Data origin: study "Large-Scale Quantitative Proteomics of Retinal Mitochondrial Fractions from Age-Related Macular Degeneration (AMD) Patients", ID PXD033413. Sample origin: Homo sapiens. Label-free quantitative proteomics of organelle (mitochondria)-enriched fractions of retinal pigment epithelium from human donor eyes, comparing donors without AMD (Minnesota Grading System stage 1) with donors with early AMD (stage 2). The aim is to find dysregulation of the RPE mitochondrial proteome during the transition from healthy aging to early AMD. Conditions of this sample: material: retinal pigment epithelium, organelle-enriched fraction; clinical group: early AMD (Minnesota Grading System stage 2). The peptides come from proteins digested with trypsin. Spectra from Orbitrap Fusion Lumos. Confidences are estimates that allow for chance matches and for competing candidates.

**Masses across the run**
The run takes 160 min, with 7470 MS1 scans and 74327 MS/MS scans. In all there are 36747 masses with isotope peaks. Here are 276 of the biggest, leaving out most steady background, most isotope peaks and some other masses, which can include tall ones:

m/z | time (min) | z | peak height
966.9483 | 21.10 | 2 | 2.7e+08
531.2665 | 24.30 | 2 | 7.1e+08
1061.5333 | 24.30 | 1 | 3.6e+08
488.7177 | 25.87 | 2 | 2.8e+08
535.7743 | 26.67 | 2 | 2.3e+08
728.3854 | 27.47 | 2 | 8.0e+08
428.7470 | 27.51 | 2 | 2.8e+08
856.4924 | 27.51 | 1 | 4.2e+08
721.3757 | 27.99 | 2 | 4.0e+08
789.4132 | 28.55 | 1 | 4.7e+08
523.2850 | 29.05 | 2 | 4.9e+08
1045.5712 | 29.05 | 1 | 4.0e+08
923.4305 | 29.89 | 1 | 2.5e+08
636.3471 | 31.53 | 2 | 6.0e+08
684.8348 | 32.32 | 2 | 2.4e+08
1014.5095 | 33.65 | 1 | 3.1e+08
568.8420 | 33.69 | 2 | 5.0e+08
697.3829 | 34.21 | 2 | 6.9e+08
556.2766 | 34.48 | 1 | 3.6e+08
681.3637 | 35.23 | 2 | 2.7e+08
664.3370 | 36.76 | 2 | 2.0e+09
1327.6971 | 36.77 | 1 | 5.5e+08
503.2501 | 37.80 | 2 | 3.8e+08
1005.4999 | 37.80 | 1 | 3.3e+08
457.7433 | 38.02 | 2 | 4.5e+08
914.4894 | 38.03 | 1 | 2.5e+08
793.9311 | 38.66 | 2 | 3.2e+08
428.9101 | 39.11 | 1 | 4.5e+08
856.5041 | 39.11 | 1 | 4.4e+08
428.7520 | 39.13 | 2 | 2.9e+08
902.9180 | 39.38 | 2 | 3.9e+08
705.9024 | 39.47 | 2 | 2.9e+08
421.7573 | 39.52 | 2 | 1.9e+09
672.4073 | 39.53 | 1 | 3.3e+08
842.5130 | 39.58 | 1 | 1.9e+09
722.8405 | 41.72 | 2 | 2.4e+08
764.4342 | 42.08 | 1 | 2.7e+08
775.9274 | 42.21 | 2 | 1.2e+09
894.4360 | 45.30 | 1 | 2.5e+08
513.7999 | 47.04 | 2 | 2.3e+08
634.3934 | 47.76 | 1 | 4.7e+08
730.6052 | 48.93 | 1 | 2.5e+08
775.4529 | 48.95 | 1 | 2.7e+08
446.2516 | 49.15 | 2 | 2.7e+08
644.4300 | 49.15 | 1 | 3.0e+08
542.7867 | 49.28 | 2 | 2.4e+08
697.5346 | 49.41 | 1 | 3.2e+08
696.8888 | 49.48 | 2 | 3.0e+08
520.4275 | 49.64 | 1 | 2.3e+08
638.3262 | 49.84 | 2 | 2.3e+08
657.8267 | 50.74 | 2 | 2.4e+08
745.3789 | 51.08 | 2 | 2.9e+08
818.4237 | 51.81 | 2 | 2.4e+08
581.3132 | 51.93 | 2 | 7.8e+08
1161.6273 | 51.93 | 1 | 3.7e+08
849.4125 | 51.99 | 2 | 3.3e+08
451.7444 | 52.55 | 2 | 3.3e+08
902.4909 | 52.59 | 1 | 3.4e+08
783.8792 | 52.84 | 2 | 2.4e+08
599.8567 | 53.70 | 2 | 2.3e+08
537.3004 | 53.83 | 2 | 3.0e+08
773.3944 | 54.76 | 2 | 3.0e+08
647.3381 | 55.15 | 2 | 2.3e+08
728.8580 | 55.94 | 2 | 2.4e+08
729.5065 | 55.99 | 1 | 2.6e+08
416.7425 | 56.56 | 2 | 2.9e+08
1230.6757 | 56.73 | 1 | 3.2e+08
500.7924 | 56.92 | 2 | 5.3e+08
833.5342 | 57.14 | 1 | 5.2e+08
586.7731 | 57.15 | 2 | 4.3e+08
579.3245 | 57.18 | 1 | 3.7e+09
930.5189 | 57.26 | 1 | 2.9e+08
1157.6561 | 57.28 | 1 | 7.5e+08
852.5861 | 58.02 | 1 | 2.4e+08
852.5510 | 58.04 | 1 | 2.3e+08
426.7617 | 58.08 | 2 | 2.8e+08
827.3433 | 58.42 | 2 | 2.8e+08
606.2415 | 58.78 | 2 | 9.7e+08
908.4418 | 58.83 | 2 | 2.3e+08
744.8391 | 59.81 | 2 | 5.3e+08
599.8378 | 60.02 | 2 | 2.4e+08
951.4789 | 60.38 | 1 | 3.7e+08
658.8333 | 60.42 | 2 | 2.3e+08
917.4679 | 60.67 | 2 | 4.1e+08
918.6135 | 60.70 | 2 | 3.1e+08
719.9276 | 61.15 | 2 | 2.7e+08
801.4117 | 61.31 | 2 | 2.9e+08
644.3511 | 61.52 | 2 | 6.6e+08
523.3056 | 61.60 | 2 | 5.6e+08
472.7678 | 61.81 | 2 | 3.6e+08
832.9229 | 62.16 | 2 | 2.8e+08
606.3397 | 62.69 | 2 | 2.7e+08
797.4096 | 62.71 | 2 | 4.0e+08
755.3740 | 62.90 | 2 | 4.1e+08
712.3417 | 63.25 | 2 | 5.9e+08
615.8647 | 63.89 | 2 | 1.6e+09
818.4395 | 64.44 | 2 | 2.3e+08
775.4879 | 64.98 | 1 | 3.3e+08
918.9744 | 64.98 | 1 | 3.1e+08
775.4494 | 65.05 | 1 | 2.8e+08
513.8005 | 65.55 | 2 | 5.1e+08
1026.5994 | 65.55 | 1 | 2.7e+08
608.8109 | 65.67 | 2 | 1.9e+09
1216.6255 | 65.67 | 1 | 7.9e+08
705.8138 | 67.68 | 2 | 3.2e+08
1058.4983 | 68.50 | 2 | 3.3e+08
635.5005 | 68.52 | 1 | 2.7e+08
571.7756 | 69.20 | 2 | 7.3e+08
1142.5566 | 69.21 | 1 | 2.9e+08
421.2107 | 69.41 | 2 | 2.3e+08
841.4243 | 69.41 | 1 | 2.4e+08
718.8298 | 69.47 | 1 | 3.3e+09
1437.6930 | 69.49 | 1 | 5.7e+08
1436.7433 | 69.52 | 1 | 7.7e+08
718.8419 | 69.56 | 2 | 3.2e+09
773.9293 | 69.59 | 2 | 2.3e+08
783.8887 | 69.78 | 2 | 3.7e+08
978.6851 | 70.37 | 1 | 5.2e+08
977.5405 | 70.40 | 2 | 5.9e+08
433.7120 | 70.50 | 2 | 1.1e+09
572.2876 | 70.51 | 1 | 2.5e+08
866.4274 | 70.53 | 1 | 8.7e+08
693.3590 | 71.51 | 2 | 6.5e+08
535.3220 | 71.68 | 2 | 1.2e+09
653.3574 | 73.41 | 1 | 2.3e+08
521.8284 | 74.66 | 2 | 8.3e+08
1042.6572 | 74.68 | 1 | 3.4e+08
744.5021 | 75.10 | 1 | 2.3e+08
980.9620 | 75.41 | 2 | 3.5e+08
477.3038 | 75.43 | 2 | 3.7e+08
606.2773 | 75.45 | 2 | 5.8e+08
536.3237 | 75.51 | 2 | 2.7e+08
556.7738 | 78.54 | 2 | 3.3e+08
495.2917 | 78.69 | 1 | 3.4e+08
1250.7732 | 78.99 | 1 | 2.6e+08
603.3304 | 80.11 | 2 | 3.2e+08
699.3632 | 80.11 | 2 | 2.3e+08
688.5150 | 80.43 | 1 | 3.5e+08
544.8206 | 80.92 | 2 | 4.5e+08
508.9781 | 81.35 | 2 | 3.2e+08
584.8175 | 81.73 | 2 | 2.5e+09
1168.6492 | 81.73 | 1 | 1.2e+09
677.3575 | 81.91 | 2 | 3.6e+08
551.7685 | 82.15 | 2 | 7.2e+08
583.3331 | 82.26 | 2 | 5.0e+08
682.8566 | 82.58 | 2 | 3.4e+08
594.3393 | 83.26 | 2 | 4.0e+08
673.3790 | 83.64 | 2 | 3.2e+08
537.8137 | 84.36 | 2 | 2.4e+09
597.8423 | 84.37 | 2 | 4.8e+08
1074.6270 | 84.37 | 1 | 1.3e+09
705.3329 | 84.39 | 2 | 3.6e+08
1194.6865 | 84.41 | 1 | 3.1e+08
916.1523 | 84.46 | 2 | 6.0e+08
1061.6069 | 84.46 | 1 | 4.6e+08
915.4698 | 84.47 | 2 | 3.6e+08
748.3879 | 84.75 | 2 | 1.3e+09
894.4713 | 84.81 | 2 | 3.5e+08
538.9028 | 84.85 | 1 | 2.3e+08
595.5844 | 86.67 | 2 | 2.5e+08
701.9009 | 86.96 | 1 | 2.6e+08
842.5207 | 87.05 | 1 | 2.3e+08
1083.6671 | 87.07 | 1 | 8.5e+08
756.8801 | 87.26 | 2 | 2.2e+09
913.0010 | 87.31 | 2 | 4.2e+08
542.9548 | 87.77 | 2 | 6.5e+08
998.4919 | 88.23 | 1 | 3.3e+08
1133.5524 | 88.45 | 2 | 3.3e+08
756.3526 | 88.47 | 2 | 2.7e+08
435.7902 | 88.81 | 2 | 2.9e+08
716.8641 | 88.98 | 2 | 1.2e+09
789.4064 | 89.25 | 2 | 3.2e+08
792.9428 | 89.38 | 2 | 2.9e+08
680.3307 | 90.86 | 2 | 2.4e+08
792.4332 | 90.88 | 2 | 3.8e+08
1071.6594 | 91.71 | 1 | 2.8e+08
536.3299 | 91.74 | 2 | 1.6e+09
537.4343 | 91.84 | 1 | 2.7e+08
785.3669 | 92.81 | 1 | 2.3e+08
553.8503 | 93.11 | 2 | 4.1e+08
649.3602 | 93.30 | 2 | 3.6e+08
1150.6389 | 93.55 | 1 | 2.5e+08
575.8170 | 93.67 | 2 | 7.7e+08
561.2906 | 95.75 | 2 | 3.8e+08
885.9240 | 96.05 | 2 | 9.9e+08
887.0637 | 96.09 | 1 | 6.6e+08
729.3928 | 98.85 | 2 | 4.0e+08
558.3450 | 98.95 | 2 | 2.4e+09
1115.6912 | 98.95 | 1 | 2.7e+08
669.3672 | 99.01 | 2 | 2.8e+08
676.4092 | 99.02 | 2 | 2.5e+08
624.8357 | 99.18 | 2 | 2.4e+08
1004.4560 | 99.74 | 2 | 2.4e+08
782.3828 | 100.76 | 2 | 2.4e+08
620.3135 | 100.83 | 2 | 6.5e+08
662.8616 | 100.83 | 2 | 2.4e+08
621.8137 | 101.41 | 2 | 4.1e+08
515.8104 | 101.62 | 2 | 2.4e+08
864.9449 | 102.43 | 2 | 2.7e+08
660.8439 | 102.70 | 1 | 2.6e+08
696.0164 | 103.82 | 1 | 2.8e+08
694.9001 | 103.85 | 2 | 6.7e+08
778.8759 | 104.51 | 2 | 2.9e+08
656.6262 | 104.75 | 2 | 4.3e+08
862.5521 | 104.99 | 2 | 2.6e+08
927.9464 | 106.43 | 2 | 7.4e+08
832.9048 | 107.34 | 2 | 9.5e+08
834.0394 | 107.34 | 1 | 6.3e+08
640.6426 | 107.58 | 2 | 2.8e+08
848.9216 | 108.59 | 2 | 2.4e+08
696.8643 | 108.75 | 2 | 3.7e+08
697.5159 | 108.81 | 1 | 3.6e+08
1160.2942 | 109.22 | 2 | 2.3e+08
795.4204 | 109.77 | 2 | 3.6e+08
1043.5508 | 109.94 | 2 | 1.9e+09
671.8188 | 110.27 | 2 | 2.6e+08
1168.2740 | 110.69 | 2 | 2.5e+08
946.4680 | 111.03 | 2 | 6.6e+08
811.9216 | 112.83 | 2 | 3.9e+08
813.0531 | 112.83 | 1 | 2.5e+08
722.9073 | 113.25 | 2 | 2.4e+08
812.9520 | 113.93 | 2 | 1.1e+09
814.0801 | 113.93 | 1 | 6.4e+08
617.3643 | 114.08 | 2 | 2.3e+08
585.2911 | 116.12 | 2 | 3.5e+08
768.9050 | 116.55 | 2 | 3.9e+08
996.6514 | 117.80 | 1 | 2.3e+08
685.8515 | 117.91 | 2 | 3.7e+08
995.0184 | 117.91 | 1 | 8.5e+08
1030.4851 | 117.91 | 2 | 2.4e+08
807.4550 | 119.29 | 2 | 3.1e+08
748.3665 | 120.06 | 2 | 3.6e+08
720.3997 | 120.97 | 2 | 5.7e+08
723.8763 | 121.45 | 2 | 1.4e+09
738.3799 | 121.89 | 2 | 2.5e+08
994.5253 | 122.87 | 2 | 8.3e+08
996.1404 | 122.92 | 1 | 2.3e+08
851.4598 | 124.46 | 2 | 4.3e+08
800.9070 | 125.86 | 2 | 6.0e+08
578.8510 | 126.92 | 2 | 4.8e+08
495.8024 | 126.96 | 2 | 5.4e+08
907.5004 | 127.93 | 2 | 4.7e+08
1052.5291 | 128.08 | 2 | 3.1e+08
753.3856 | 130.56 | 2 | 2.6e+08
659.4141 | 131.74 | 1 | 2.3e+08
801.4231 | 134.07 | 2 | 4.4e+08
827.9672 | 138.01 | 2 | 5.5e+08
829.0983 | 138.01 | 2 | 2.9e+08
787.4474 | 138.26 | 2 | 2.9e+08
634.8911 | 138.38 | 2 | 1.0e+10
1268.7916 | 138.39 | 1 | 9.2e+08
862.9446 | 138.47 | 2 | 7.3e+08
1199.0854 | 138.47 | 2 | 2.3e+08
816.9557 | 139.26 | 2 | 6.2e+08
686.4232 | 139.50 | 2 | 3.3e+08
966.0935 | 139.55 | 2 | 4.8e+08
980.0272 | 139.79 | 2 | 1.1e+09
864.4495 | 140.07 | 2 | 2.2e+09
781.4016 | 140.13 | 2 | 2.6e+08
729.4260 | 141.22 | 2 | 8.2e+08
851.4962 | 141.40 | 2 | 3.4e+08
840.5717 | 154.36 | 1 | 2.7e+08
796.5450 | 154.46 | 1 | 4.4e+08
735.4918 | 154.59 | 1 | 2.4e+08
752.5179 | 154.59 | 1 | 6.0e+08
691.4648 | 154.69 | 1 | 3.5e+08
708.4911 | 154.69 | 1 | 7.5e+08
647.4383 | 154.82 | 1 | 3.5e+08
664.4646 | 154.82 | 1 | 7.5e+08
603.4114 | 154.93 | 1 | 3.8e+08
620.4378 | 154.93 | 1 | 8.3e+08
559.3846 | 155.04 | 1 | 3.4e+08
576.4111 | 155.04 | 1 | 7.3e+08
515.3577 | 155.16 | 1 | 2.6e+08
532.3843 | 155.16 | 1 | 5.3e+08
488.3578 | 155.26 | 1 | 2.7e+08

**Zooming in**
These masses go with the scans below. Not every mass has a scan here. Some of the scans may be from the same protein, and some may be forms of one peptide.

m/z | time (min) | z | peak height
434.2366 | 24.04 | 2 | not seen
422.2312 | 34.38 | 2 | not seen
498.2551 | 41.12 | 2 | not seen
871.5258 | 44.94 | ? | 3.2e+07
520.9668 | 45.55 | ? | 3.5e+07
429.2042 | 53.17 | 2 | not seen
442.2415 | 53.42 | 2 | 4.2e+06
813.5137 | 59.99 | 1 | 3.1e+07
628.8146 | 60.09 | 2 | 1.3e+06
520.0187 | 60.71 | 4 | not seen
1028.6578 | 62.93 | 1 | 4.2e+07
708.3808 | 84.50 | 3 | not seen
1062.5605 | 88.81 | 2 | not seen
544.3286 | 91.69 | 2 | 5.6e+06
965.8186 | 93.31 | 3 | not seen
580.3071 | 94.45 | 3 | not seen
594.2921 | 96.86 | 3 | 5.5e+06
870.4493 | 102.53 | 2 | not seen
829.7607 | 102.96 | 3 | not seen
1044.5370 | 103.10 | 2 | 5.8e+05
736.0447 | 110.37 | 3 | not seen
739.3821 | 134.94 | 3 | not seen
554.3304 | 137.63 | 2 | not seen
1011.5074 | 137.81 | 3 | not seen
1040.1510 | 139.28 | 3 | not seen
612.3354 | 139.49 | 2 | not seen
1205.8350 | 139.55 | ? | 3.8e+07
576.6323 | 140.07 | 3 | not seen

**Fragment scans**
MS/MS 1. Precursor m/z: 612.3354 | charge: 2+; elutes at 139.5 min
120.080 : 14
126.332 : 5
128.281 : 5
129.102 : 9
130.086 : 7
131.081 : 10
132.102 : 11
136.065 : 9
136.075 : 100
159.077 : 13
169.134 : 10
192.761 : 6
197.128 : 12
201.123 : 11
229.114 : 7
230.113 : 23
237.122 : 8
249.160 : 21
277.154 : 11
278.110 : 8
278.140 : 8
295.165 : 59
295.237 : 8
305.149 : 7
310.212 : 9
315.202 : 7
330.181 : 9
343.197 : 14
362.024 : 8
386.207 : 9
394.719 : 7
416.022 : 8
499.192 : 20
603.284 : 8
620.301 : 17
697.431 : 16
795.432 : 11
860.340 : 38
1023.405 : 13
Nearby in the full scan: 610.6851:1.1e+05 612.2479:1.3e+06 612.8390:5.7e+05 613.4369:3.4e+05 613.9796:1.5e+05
Likeliest peptide: SAAIYNPVIYI
Confidence: firm, 99%
Peaks accounted for: 132.10: y1 | 295.17: y2 | 159.08: b2 | 230.11: b3 | 343.20: b4 | 620.30: b6 | 277.15: y2-H2O | 131.08: a2 | 315.20: a4 | 169.13: int. PV-CO | 197.13: int. PV | 310.21: int. PVI | 136.08: imm(Y)

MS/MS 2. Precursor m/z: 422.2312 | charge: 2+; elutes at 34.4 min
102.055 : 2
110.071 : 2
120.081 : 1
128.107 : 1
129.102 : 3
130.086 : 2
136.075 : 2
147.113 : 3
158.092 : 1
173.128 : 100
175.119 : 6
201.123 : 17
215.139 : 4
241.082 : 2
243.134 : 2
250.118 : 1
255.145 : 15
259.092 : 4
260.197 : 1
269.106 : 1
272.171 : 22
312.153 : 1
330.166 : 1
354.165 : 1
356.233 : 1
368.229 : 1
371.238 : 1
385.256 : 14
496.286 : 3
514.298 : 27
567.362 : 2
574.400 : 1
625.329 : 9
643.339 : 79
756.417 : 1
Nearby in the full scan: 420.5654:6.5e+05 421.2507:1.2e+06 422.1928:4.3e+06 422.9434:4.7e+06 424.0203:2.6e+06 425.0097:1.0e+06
Likeliest peptide: SLEEIPR
Confidence: firm, 99%
Peaks accounted for: 175.12: y1 | 272.17: y2 | 385.26: y3 | 514.30: y4 | 643.34: y5 | 756.42: y6 | 201.12: b2 | 330.17: b3 | 158.09: y1-NH3 | 255.15: y2-NH3 | 368.23: y3-NH3 | 496.29: y4-H2O | 625.33: y5-H2O | 312.15: b3-H2O | 173.13: a2 | 215.14: int. LE-CO | 241.08: int. EE-H2O | 243.13: int. LE | 259.09: int. EE | 102.06: imm(E)

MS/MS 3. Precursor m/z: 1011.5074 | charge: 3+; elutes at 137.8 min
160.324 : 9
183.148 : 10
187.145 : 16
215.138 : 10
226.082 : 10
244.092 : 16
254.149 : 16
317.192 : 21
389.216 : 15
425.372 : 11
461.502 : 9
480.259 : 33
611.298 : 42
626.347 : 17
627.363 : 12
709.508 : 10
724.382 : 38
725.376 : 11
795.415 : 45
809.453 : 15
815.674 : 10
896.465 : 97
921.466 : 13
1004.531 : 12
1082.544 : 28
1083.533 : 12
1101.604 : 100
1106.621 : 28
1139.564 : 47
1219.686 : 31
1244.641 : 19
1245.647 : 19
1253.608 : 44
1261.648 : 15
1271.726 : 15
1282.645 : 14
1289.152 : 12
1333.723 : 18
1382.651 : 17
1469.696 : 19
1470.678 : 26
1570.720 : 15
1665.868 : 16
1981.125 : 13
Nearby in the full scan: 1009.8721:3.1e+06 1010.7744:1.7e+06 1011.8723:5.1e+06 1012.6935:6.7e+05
Likeliest peptide: LTGILSHSPSLLNETSENGWTALMYAAR
Confidence: firm, 99%
Peaks accounted for: 317.19: y3 | 480.26: y4 | 611.30: y5 | 724.38: y6 | 795.42: y7 | 896.47: y8 | 1082.54: y9 | 1139.56: y10 | 1253.61: y11 | 1382.65: y12 | 1469.70: y13 | 1570.72: y14 | 215.14: b2 | 809.45: b8 | 1106.62: b11 | 1219.69: b12 | 254.15: b3-H2O | 187.15: a2 | 226.08: int. NE-H2O | 244.09: int. NE

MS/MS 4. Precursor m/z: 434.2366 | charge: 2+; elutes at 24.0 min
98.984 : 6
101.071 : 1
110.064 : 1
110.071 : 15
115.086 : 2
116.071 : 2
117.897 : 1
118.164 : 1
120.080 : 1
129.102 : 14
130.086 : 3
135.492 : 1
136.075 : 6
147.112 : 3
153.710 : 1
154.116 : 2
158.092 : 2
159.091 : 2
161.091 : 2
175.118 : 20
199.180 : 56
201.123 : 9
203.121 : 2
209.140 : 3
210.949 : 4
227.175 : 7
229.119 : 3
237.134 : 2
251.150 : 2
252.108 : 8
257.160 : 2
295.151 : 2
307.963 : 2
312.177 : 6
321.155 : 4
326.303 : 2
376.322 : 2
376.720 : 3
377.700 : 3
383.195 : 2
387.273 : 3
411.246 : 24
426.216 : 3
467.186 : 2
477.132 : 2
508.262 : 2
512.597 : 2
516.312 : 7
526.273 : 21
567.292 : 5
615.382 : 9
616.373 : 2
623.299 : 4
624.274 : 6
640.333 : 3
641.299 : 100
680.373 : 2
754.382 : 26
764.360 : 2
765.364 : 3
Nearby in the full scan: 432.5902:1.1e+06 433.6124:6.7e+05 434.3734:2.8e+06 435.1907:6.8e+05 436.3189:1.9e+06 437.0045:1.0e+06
Likeliest peptide: LIDDVHR
Confidence: firm, 99%
Peaks accounted for: 175.12: y1 | 312.18: y2 | 411.25: y3 | 526.27: y4 | 641.30: y5 | 321.16: y5 2+ | 754.38: y6 | 227.18: b2 | 158.09: y1-NH3 | 295.15: y2-NH3 | 508.26: y4-H2O | 624.27: y5-NH3 | 199.18: a2 | 201.12: int. ID-CO | 209.14: int. VH-CO | 229.12: int. ID | 237.13: int. VH | 467.19: int. DDVH | 110.07: imm(H)

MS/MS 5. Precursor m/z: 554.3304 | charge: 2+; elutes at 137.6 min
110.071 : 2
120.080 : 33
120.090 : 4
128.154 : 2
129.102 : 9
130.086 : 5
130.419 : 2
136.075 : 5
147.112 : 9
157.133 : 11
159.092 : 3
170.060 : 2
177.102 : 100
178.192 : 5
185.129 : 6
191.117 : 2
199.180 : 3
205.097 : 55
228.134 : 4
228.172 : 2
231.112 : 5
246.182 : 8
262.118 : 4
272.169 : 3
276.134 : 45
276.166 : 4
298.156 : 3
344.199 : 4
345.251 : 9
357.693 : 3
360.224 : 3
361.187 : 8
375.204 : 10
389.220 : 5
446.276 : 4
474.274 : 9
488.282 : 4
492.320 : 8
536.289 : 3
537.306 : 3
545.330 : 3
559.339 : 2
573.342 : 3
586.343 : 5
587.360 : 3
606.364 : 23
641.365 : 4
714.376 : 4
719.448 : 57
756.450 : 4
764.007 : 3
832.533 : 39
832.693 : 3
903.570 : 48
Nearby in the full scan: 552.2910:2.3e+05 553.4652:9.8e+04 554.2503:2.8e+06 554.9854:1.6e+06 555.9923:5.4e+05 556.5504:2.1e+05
Likeliest peptide: GFALLNFVVK
Confidence: firm, 99%
Peaks accounted for: 147.11: y1 | 246.18: y2 | 345.25: y3 | 492.32: y4 | 606.36: y5 | 719.45: y6 | 360.22: y6 2+ | 832.53: y7 | 903.57: y8 | 205.10: b2 | 276.13: b3 | 389.22: b4 | 129.10: y1-H2O | 130.09: y1-NH3 | 228.17: y2-H2O | 177.10: a2 | 545.33: precursor-H2O 2+ | 157.13: int. AL-CO | 185.13: int. AL | 228.13: int. LN | 262.12: int. NF | 361.19: int. NFV | 375.20: int. LNF | 474.27: int. LNFV | 120.08: imm(F)

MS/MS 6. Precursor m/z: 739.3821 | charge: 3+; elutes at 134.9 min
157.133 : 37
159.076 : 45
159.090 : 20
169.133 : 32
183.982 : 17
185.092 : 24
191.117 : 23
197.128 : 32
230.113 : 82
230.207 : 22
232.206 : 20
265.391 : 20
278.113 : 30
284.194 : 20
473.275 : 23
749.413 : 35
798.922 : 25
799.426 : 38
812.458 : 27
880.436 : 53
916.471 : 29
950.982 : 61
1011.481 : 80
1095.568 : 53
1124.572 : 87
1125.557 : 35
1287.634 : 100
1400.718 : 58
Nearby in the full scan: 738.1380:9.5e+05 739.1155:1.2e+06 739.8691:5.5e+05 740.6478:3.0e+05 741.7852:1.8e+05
Against scan 1, this peptide measures about 992.47 Da heavier. The peaks in common include that scan's b2 and b3. Shifted by that mass: that scan's y1 to 1124.57 (y8 here), y2 to 1287.63 (y9 here).
Likeliest peptide: SAAIYNPVIYIMMNK(cam)QFR
Confidence: fair, 70%
Peaks accounted for: 749.41: y5 | 880.44: y6 | 1011.48: y7 | 1124.57: y8 | 1287.63: y9 | 1400.72: y10 | 798.92: y12 2+ | 159.08: b2 | 230.11: b3 | 169.13: int. PV-CO | 197.13: int. PV | 278.11: int. YN | 473.28: int. PVIY | 799.43: y12 2+ isotope

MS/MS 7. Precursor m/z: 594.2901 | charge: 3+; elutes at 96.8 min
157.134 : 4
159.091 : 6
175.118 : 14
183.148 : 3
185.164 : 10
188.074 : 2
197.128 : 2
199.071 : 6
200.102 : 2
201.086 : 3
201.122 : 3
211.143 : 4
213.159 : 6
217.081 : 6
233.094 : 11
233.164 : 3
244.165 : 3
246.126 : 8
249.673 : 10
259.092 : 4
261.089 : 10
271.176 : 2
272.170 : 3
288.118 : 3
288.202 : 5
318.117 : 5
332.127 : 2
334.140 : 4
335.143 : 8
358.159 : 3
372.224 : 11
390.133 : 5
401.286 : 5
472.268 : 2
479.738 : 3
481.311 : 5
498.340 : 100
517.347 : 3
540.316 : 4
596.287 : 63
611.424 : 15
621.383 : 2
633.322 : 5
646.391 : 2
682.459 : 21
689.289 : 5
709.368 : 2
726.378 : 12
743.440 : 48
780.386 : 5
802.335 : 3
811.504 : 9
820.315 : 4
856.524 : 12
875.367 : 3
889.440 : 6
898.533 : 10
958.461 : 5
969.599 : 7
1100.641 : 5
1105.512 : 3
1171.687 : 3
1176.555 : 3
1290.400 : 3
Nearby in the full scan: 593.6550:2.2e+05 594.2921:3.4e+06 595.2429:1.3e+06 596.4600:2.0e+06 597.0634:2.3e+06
Likeliest peptide: none found

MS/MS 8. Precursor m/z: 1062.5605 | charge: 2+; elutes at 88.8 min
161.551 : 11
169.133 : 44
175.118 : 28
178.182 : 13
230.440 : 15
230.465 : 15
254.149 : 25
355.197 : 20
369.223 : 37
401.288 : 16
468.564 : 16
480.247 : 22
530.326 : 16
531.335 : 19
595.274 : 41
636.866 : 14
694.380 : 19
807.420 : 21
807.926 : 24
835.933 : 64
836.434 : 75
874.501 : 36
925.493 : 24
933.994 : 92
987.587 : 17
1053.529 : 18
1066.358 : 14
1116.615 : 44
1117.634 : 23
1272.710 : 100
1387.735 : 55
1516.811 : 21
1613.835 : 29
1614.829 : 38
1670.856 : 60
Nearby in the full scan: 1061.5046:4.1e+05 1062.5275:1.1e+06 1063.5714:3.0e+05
Likeliest peptide: SGLPVGPEN(deam)GVELSKEELIR
Confidence: firm, 99%
Peaks accounted for: 175.12: y1 | 401.29: y3 | 530.33: y4 | 874.50: y7 | 987.59: y8 | 1116.62: y9 | 1272.71: y11 | 636.87: y11 2+ | 1387.74: y12 | 694.38: y12 2+ | 1516.81: y13 | 1613.84: y14 | 807.42: y14 2+ | 1670.86: y15 | 835.93: y15 2+ | 933.99: y17 2+ | 355.20: b4 | 925.49: y17-NH3 2+ | 254.15: int. PVG | 480.25: int. PVGPE | 595.27: int. PVGPEN(deam) | 807.93: y14 2+ isotope | 836.43: y15 2+ isotope | 1614.83: y14 isotope

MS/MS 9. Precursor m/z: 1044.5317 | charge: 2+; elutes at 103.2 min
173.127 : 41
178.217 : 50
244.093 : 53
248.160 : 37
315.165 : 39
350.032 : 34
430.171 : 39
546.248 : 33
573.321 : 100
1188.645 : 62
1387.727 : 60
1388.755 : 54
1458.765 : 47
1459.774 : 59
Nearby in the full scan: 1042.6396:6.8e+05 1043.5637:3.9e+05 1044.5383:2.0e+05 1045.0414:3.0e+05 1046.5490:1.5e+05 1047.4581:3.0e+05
Likeliest peptide: SINEWAAQTTDGKLPEVTK
Confidence: good, 90%
Peaks accounted for: 248.16: y2 | 573.32: y5 | 1188.65: y11 | 1387.73: y13 | 1458.77: y14 | 315.17: b3 | 173.13: a2 | 244.09: int. NE | 430.17: int. NEW | 1459.77: y14 isotope

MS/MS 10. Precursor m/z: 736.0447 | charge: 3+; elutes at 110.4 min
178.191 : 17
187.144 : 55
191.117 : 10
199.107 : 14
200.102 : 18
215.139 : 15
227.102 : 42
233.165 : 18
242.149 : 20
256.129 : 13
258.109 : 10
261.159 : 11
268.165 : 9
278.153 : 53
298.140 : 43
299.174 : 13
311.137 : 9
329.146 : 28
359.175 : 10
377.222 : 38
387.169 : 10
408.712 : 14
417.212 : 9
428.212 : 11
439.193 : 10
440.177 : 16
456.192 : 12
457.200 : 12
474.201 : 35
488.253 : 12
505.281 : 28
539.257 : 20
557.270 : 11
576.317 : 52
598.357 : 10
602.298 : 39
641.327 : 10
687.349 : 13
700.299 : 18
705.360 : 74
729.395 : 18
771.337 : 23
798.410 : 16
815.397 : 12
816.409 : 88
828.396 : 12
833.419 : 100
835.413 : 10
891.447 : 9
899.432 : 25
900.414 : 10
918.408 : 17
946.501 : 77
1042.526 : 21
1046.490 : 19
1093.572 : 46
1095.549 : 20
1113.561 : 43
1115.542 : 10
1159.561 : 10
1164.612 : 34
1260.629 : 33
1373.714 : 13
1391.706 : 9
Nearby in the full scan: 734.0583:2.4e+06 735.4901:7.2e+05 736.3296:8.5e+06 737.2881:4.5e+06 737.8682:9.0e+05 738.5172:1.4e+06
Likeliest peptide: TLKPGTMSPEAFLQEAQVMK
Confidence: firm, 99%
Peaks accounted for: 278.15: y2 | 377.22: y3 | 505.28: y4 | 576.32: y5 | 705.36: y6 | 833.42: y7 | 417.21: y7 2+ | 946.50: y8 | 1093.57: y9 | 1164.61: y10 | 215.14: b2 | 598.36: b6 | 729.40: b7 | 1042.53: b10 | 1113.56: b11 | 1260.63: b12 | 1373.71: b13 | 488.25: y4-NH3 | 1095.55: b11-H2O | 187.14: a2 | 199.11: int. PE-CO | 200.10: int. AQ | 227.10: int. PE | 233.17: int. FL-CO | 242.15: int. LQ | 256.13: int. PGT | 258.11: int. QE | 261.16: int. FL | 298.14: int. PEA | 299.17: int. AQV | 311.14: int. QEA-H2O | 329.15: int. QEA | 359.18: int. QVM | 387.17: int. PGTM | 428.21: int. EAQV | 474.20: int. PGTMS

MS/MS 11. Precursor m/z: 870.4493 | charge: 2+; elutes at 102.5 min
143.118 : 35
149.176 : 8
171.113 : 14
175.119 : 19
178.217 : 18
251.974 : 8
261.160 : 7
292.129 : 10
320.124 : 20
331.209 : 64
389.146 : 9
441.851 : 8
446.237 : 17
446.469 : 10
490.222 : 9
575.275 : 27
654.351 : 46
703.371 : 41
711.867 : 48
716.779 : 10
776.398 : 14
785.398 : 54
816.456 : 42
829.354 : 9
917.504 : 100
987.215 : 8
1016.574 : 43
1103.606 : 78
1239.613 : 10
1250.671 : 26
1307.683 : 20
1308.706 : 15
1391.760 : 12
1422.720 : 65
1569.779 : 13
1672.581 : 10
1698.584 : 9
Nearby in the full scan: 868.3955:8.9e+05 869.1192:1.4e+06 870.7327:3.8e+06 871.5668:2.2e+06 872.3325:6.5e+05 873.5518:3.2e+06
Likeliest peptide: GIFN(deam)GFSVTLKEDGVR
Confidence: firm, 99%
Peaks accounted for: 175.12: y1 | 331.21: y3 | 446.24: y4 | 575.28: y5 | 703.37: y6 | 816.46: y7 | 917.50: y8 | 1016.57: y9 | 1103.61: y10 | 1250.67: y11 | 1307.68: y12 | 654.35: y12 2+ | 1422.72: y13 | 711.87: y13 2+ | 1569.78: y14 | 785.40: y14 2+ | 171.11: b2 | 490.22: b5 | 776.40: y14-H2O 2+ | 143.12: a2 | 261.16: int. IF | 292.13: int. GFS | 320.12: int. FN(deam)G

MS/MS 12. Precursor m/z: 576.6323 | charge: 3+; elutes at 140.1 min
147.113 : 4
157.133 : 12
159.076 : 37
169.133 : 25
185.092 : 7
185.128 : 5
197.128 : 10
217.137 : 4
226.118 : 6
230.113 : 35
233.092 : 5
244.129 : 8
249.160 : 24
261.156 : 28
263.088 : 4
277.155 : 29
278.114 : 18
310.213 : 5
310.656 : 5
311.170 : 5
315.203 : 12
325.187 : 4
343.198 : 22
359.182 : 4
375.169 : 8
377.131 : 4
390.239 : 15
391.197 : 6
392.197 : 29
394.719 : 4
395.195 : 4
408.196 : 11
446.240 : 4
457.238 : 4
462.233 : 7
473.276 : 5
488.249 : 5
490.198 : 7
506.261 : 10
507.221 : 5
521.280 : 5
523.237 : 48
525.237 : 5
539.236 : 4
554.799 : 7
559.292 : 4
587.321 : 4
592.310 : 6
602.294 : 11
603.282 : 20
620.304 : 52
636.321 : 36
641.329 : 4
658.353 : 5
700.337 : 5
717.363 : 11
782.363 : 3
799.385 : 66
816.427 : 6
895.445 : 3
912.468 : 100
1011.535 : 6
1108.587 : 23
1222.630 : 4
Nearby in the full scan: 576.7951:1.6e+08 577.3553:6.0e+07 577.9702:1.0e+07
Compared with scan 1, the neutral mass is about 504.22 Da heavier. Recurring here: that scan's b2, b3, b4 and b6. Shifted by that mass: scan 1's y1 to 636.32 (y5 here), y2 to 799.39 (y6 here).
Likeliest peptide: SAAIYNPVIYIMMNK
Confidence: firm, 99%
Peaks accounted for: 147.11: y1 | 261.16: y2 | 392.20: y3 | 523.24: y4 | 636.32: y5 | 799.39: y6 | 912.47: y7 | 1011.54: y8 | 1108.59: y9 | 554.80: y9 2+ | 1222.63: y10 | 159.08: b2 | 230.11: b3 | 343.20: b4 | 506.26: b5 | 620.30: b6 | 717.36: b7 | 816.43: b8 | 244.13: y2-NH3 | 375.17: y3-NH3 | 782.36: y6-NH3 | 895.45: y7-NH3 | 325.19: b4-H2O | 488.25: b5-H2O | 602.29: b6-H2O | 603.28: b6-NH3 | 700.34: b7-NH3 | 315.20: a4 | 592.31: a6 | 157.13: int. AI-CO | 169.13: int. PV-CO | 185.13: int. AI | 197.13: int. PV | 249.16: int. IY-CO | 263.09: int. MM | 277.16: int. IY | 278.11: int. YN | 310.21: int. PVI | 311.17: int. NPV | 377.13: int. MMN | 390.24: int. IYI | 391.20: int. IYN | 408.20: int. YIM | 462.23: int. AIYN | 473.28: int. PVIY | 521.28: int. IYIM | 539.24: int. YIMM

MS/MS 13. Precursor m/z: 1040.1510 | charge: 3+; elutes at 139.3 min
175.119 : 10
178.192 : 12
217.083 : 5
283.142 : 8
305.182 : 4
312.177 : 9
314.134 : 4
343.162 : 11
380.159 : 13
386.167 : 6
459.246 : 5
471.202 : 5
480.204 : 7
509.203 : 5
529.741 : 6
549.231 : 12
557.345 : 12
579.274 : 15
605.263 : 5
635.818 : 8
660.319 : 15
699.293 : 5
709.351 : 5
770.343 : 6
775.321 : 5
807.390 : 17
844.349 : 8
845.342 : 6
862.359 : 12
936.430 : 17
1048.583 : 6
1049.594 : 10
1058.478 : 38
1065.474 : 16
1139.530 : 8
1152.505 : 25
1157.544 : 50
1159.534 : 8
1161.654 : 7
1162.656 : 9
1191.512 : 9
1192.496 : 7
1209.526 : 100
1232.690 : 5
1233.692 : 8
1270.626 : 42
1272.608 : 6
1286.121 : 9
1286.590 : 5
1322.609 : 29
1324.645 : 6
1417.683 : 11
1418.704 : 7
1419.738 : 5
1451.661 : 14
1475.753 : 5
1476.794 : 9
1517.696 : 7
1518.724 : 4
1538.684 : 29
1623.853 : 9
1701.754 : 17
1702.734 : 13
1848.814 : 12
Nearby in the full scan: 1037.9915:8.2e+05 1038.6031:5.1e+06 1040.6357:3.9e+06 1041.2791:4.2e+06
Likeliest peptide: PYSSNPESPVVIFYSEIGSEEFSNFHR
Confidence: tentative, 55%
Alternatives: YPSSNPESPVVIFYSEIGSEEFSNFHR (speculative, 20%)
The peaks leave doubt about the order of one residue pair.
Peaks accounted for under the best match: 175.12: y1 | 312.18: y2 | 459.25: y3 | 660.32: y5 | 807.39: y6 | 936.43: y7 | 1065.47: y8 | 1152.51: y9 | 1209.53: y10 | 605.26: y10 2+ | 1322.61: y11 | 1451.66: y12 | 1538.68: y13 | 1701.75: y14 | 1848.81: y15 | 549.23: b5 | 775.32: b7 | 862.36: b8 | 1058.48: b10 | 1157.54: b11 | 1270.63: b12 | 1191.51: y10-H2O | 1192.50: y10-NH3 | 844.35: b8-H2O | 1139.53: b11-H2O | 217.08: int. ES | 314.13: int. PES | 386.17: int. SSNP

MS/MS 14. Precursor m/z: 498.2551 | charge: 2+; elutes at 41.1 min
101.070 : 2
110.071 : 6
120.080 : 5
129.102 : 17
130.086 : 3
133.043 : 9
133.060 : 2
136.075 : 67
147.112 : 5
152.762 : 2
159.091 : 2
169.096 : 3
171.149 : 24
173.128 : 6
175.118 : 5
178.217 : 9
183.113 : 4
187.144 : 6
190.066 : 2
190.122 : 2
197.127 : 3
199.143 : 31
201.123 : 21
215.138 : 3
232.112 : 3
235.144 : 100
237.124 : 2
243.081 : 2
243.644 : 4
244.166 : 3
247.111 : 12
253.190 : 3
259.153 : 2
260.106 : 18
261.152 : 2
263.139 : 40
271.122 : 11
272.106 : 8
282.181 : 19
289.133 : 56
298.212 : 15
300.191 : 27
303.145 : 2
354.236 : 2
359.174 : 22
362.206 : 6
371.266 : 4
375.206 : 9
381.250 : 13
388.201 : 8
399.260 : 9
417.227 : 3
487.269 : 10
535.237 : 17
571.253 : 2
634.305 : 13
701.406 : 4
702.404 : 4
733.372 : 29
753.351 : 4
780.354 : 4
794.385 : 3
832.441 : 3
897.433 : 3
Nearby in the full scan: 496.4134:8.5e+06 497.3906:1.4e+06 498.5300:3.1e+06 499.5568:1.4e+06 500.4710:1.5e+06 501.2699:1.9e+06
Likeliest peptide: YVVVC(cam)KPM
Confidence: firm, 99%
Peaks accounted for: 247.11: y2 | 375.21: y3 | 535.24: y4 | 634.31: y5 | 733.37: y6 | 832.44: y7 | 263.14: b2 | 362.21: b3 | 235.14: a2 | 298.21: int. VVV | 359.17: int. VVC(cam) | 388.20: int. VC(cam)K | 487.27: int. VVC(cam)K | 133.04: imm(C(cam)) | 136.08: imm(Y)

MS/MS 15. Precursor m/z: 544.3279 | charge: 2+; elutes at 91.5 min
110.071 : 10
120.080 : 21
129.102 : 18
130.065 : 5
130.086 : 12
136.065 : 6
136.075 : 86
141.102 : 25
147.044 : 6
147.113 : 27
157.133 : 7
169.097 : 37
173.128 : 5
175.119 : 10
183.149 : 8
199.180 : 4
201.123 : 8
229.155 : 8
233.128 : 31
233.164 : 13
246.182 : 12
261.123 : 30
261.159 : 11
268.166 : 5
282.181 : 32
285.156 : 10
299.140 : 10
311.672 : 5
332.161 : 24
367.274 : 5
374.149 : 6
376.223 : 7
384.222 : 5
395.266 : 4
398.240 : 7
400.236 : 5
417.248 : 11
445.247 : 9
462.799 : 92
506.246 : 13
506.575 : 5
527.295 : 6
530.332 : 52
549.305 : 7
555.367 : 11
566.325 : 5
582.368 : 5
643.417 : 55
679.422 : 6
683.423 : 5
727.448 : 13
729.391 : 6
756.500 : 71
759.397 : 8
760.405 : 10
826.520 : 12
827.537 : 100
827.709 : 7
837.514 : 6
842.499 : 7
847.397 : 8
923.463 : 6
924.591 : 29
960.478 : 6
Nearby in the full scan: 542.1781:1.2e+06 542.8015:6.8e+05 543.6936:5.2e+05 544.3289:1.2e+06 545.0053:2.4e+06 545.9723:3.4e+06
Likeliest peptide: YPALIGNLVK
Confidence: firm, 99%
Peaks accounted for: 147.11: y1 | 246.18: y2 | 530.33: y5 | 643.42: y6 | 756.50: y7 | 827.54: y8 | 924.59: y9 | 462.80: y9 2+ | 261.12: b2 | 332.16: b3 | 445.25: b4 | 729.39: b7 | 129.10: y1-H2O | 130.09: y1-NH3 | 229.16: y2-NH3 | 233.13: a2 | 417.25: a4 | 141.10: int. PA-CO | 169.10: int. PA | 282.18: int. PAL | 285.16: int. IGN | 384.22: int. GNLV | 395.27: int. PALI | 398.24: int. LIGN | 136.08: imm(Y)

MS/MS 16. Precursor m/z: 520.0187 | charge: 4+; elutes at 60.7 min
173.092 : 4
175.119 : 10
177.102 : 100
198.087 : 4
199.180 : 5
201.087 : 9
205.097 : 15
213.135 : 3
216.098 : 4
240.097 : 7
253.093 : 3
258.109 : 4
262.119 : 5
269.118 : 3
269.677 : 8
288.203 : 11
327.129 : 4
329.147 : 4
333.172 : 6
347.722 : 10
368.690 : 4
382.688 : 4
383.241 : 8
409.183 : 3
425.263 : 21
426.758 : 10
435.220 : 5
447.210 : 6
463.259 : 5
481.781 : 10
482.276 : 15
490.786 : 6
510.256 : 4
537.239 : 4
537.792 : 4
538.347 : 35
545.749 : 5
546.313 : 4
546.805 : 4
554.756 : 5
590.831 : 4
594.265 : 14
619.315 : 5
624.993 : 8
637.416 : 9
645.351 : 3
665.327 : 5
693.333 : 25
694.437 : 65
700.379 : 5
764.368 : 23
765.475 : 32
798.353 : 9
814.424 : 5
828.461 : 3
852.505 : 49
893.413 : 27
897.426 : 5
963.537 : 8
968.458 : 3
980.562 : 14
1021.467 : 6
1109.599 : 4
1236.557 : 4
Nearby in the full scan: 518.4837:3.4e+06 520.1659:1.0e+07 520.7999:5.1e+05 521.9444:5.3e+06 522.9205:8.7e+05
Likeliest peptide: GFGVDHGQVAEQSAGVLHLR
Confidence: firm, 99%
Peaks accounted for: 175.12: y1 | 288.20: y2 | 425.26: y3 | 213.14: y3 2+ | 538.35: y4 | 269.68: y4 2+ | 637.42: y5 | 694.44: y6 | 347.72: y6 2+ | 765.48: y7 | 383.24: y7 2+ | 852.51: y8 | 426.76: y8 2+ | 980.56: y9 | 490.79: y9 2+ | 1109.60: y10 | 590.83: y11 2+ | 624.99: y18 3+ | 205.10: b2 | 262.12: b3 | 798.35: b8 | 897.43: b9 | 968.46: b10 | 963.54: y9-NH3 | 481.78: y9-H2O 2+ | 482.28: y9-NH3 2+ | 177.10: a2 | 173.09: int. AE-CO | 198.09: int. QS-H2O | 201.09: int. AE | 216.10: int. QS | 240.10: int. EQ-H2O | 253.09: int. DH | 258.11: int. EQ | 329.15: int. AEQ | 409.18: int. GVDH

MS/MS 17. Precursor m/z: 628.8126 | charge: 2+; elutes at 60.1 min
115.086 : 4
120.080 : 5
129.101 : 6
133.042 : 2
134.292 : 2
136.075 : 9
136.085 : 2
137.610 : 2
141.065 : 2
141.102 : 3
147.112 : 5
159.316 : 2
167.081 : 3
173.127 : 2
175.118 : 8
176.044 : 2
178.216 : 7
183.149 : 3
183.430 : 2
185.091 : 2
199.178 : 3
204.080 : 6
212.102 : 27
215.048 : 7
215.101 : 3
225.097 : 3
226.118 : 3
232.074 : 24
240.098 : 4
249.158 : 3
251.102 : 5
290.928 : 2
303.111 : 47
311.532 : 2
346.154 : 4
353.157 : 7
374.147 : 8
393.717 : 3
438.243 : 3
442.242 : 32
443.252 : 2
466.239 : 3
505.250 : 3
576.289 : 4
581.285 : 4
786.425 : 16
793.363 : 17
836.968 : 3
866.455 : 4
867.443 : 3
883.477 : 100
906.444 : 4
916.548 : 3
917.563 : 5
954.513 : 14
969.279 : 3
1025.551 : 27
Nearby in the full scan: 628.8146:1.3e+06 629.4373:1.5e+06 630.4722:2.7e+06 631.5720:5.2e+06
Likeliest peptide: AC(cam)AAPPLAGWSR
Confidence: firm, 99%
Peaks accounted for: 175.12: y1 | 505.25: y4 | 576.29: y5 | 786.43: y7 | 393.72: y7 2+ | 883.48: y8 | 442.24: y8 2+ | 954.51: y9 | 1025.55: y10 | 232.07: b2 | 303.11: b3 | 374.15: b4 | 866.46: y8-NH3 | 204.08: a2 | 346.15: a4 | 133.04: imm(C(cam))

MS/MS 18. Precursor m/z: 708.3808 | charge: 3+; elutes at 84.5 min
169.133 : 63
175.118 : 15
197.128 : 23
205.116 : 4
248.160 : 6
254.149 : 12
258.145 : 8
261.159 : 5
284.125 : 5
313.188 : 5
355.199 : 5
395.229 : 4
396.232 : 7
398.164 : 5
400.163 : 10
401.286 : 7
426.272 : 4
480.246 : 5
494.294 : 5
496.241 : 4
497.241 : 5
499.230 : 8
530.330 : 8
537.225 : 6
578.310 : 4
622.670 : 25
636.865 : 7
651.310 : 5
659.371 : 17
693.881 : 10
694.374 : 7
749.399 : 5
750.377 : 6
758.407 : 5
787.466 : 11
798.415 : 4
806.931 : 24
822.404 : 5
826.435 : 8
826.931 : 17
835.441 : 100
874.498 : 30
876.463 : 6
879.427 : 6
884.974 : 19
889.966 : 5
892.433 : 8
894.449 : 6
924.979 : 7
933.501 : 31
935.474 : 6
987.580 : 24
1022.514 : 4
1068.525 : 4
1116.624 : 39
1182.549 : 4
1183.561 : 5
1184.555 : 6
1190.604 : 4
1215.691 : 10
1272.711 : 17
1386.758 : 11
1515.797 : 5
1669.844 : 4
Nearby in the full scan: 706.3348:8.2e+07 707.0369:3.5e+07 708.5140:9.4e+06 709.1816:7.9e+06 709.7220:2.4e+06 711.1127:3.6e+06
Compared with scan 8, this peptide measures about 0.99 Da lighter. Recurring here: scan 8's y1, y3, y4, y7, y8, y9, y11 and y11 2+. Shifted by that mass, divided by the ion's charge: that scan's y12 to 1386.76, y12 2+ to 693.88, y13 to 1515.80, y14 2+ to 806.93, y15 2+ to 835.44.
Likeliest peptide: SGLPVGPENGVELSKEELIR
Confidence: firm, 99%
Peaks accounted for: 175.12: y1 | 401.29: y3 | 530.33: y4 | 659.37: y5 | 787.47: y6 | 874.50: y7 | 987.58: y8 | 494.29: y8 2+ | 1116.62: y9 | 1215.69: y10 | 1272.71: y11 | 636.87: y11 2+ | 1386.76: y12 | 693.88: y12 2+ | 1515.80: y13 | 758.41: y13 2+ | 806.93: y14 2+ | 835.44: y15 2+ | 884.97: y16 2+ | 933.50: y17 2+ | 622.67: y17 3+ | 258.15: b3 | 355.20: b4 | 749.40: y13-H2O 2+ | 798.42: y14-NH3 2+ | 826.44: y15-H2O 2+ | 826.93: y15-NH3 2+ | 876.46: y16-NH3 2+ | 924.98: y17-NH3 2+ | 169.13: int. PV-CO | 197.13: int. PV | 254.15: int. PVG | 284.13: int. GPE | 398.16: int. GPEN | 480.25: int. PVGPE

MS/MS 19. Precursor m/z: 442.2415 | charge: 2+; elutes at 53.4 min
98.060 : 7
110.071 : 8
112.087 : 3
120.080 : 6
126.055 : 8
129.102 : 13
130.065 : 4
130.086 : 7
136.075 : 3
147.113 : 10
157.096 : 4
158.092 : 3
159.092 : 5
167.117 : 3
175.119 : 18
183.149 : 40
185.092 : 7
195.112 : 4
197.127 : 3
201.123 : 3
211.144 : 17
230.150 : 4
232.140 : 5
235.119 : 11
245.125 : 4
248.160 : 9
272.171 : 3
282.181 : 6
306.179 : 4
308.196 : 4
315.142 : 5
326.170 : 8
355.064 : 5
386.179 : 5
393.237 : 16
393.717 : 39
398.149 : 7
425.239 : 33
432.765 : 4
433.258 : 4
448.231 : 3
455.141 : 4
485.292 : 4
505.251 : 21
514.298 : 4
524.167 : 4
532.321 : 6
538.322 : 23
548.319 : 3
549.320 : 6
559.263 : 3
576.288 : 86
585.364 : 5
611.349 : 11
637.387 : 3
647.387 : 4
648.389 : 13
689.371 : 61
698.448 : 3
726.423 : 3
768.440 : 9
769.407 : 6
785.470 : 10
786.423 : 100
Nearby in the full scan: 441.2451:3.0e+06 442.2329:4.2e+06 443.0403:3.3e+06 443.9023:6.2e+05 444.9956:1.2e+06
Relative to scan 17, the neutral mass is about 373.14 Da lighter. Recurring here: scan 17's y1, y4, y5, y7 and y7 2+.
Likeliest peptide: PPLAGWSR
Confidence: firm, 99%
Peaks accounted for: 175.12: y1 | 448.23: y3 | 505.25: y4 | 576.29: y5 | 689.37: y6 | 786.42: y7 | 393.72: y7 2+ | 195.11: b2 | 308.20: b3 | 158.09: y1-NH3 | 245.13: y2-NH3 | 559.26: y5-NH3 | 167.12: a2 | 183.15: int. PL-CO | 211.14: int. PL | 282.18: int. PLA | 112.09: imm(R-NH3) | 159.09: imm(W)

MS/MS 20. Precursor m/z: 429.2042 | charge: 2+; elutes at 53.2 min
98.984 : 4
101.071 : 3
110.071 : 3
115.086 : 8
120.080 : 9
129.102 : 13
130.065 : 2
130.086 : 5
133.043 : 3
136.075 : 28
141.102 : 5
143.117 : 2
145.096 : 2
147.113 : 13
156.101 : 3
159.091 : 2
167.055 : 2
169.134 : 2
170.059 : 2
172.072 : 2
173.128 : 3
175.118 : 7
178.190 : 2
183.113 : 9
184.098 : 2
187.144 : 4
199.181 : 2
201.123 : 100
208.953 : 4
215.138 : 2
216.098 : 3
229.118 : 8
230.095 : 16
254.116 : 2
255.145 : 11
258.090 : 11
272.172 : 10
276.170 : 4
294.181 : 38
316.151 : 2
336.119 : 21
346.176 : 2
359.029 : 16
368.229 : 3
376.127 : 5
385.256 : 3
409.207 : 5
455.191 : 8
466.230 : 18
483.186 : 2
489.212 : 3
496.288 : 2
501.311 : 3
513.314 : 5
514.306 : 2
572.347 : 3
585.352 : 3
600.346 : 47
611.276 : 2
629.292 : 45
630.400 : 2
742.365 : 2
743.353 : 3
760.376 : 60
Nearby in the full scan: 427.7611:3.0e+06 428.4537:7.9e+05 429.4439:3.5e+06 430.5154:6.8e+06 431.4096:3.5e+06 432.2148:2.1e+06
Likeliest peptide: DLYGDFK
Confidence: firm, 99%
Peaks accounted for: 147.11: y1 | 294.18: y2 | 409.21: y3 | 466.23: y4 | 629.29: y5 | 229.12: b2 | 129.10: y1-H2O | 130.09: y1-NH3 | 276.17: y2-H2O | 611.28: y5-H2O | 201.12: a2 | 336.12: int. YGD | 483.19: int. YGDF | 120.08: imm(F) | 136.08: imm(Y)

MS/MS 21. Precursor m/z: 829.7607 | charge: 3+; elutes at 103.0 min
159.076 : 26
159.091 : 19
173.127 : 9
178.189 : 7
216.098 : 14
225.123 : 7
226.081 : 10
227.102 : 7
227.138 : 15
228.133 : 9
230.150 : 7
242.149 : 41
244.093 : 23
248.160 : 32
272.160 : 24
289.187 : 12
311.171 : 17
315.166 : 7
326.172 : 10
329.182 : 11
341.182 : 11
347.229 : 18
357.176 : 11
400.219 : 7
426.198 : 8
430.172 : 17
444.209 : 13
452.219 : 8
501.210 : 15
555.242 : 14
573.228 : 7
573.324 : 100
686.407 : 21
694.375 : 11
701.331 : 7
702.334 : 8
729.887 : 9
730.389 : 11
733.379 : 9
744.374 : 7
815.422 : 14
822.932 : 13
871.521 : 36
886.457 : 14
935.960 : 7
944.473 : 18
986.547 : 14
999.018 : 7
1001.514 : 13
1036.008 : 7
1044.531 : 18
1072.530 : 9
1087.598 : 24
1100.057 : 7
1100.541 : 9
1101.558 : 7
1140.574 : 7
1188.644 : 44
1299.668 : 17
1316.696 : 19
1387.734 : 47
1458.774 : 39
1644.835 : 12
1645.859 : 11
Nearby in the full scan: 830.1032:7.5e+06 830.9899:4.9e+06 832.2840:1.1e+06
Relative to scan 9, the neutral mass is about 399.21 Da heavier. Recurring here: scan 9's y2, y5, y11, y13 and y14.
Likeliest peptide: SALQSINEWAAQTTDGKLPEVTK
Confidence: firm, 99%
Peaks accounted for: 248.16: y2 | 347.23: y3 | 573.32: y5 | 686.41: y6 | 871.52: y8 | 986.55: y9 | 1087.60: y10 | 1188.64: y11 | 1316.70: y12 | 1387.73: y13 | 694.38: y13 2+ | 1458.77: y14 | 729.89: y14 2+ | 822.93: y15 2+ | 944.47: y17 2+ | 1044.53: y19 2+ | 159.08: b2 | 272.16: b3 | 400.22: b4 | 1100.54: b10 | 230.15: y2-H2O | 1299.67: y12-NH3 | 935.96: y17-NH3 2+ | 1036.01: y19-NH3 2+ | 1100.06: y20-NH3 2+ | 216.10: int. QS | 226.08: int. NE-H2O | 227.10: int. PE | 228.13: int. IN | 242.15: int. LQ | 244.09: int. NE | 311.17: int. LQS-H2O | 315.17: int. SIN | 326.17: int. PEV | 329.18: int. LQS | 357.18: int. INE | 430.17: int. NEW | 444.21: int. SINE | 501.21: int. NEWA | 159.09: imm(W) | 730.39: y14 2+ isotope

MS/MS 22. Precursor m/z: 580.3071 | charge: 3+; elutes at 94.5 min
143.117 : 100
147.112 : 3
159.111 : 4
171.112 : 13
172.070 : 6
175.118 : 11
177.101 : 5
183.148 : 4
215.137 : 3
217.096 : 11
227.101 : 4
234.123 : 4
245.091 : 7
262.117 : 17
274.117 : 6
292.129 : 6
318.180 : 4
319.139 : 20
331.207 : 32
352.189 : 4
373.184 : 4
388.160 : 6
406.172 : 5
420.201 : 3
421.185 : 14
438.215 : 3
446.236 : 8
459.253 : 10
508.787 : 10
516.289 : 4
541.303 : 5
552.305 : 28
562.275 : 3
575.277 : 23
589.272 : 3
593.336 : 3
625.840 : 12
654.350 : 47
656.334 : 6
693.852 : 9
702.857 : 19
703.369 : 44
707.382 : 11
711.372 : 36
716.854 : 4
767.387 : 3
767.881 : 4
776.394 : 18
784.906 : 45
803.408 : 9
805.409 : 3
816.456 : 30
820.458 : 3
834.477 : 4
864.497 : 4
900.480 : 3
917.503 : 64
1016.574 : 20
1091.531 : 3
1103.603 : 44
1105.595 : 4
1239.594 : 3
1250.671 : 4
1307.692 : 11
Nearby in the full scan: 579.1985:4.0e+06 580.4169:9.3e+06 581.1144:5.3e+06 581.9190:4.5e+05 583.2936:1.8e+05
Against scan 11, this peptide measures about 0.98 Da lighter. Recurring here: scan 11's y6, y7, y8, y9, y10, y11, y12 and y12 2+. Shifted by that mass, divided by the ion's charge: that scan's y13 2+ to 711.37, y14 2+ to 784.91.
Likeliest peptide: GIFNGFSVTLKEDGVR
Confidence: firm, 99%
Peaks accounted for: 175.12: y1 | 331.21: y3 | 446.24: y4 | 575.28: y5 | 703.37: y6 | 352.19: y6 2+ | 816.46: y7 | 917.50: y8 | 459.25: y8 2+ | 1016.57: y9 | 508.79: y9 2+ | 1103.60: y10 | 552.31: y10 2+ | 1250.67: y11 | 625.84: y11 2+ | 1307.69: y12 | 654.35: y12 2+ | 711.37: y13 2+ | 784.91: y14 2+ | 171.11: b2 | 318.18: b3 | 900.48: y8-NH3 | 702.86: y13-NH3 2+ | 776.39: y14-NH3 2+ | 143.12: a2 | 172.07: int. NG | 215.14: int. TL | 234.12: int. FN-CO | 262.12: int. FN | 274.12: int. GFS-H2O | 292.13: int. GFS | 319.14: int. FNG | 406.17: int. NGFS

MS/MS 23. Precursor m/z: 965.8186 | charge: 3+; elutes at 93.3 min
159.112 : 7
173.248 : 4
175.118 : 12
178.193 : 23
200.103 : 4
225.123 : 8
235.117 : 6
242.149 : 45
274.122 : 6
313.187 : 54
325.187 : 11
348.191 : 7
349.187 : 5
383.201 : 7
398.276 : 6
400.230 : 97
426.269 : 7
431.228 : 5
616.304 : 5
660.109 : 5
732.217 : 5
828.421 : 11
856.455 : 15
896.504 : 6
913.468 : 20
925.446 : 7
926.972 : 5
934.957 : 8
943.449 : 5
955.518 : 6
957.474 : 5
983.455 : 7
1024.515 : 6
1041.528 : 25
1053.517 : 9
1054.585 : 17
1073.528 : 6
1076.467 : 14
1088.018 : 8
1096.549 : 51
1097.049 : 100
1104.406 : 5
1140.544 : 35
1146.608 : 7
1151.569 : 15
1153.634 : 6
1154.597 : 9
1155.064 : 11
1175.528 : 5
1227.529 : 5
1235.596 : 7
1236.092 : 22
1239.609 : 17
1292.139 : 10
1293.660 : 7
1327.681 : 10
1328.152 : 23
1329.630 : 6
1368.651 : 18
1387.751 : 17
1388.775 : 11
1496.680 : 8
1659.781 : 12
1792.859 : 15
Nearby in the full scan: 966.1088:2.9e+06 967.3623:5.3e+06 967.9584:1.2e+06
Likeliest peptide: LQALYDPINPDRETLDQPSLTDPQR
Confidence: good, 90%
Peaks accounted for: 175.12: y1 | 400.23: y3 | 616.30: y5 | 913.47: y8 | 1041.53: y9 | 828.42: y14 2+ | 1096.55: y19 2+ | 1235.60: y21 2+ | 1292.14: y22 2+ | 242.15: b2 | 313.19: b3 | 426.27: b4 | 383.20: y3-NH3 | 1024.52: y9-NH3 | 925.45: y16-H2O 2+ | 225.12: b2-NH3 | 1239.61: b22-H2O 2+ | 398.28: a4 | 200.10: int. QA | 325.19: int. PIN | 348.19: int. ALY | 1097.05: y19 2+ isotope

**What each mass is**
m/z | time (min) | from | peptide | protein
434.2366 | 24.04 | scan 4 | LIDDVHR | SRPRA
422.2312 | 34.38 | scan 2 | SLEEIPR | CYP27A1
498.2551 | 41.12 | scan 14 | YVVVC(cam)KPM | RHO
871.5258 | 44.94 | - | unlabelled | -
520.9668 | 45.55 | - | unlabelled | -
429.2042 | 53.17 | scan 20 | DLYGDFK | GPM6A
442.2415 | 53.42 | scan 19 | PPLAGWSR | RHO
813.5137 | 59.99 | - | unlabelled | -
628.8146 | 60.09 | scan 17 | AC(cam)AAPPLAGWSR | RHO
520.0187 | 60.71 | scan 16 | GFGVDHGQVAEQSAGVLHLR | MLYCD
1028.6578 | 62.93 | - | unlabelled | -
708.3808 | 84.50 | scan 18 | SGLPVGPENGVELSKEELIR | SRPRA
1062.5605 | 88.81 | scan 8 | SGLPVGPEN(deam)GVELSKEELIR | SRPRA
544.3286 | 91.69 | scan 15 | YPALIGNLVK | MRPL20
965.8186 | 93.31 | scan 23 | LQALYDPINPDRETLDQPSLTDPQR | TMEM143
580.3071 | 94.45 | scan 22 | GIFNGFSVTLKEDGVR | SLC25A3
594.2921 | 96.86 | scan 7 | unlabelled | -
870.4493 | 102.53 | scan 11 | GIFN(deam)GFSVTLKEDGVR | SLC25A3
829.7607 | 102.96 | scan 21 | SALQSINEWAAQTTDGKLPEVTK | SERPINH1
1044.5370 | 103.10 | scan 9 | SINEWAAQTTDGKLPEVTK | SERPINH1
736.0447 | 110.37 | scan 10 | TLKPGTMSPEAFLQEAQVMK | SRC
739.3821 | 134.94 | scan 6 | SAAIYNPVIYIMMNK(cam)QFR (uncertain) | RHO, if the peptide is right
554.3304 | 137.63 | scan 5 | GFALLNFVVK | PLOD2
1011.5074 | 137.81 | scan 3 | LTGILSHSPSLLNETSENGWTALMYAAR | NUDT12
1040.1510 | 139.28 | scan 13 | PYSSNPESPVVIFYSEIGSEEFSNFHR (uncertain) | -
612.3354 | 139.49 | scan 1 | SAAIYNPVIYI | RHO
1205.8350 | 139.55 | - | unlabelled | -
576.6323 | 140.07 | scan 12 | SAAIYNPVIYIMMNK | RHO

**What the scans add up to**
- Scans 1, 12, 14, 17 and 19: 5 peptides of Rhodopsin (RHO, P08100). These scans cover residues 136-143, 166-177 and 297-311 of its 348 residues. Scan 6 may belong here too.
- Scans 4, 8 and 18: 2 peptides of Signal recognition particle receptor subunit alpha (SRPRA, P08240). These scans cover residues 82-88 and 192-211 of its 638 residues.
- Scans 9 and 21: 2 peptides of Serpin H1 (SERPINH1, P50454). These scans cover residues 168-190 of its 418 residues.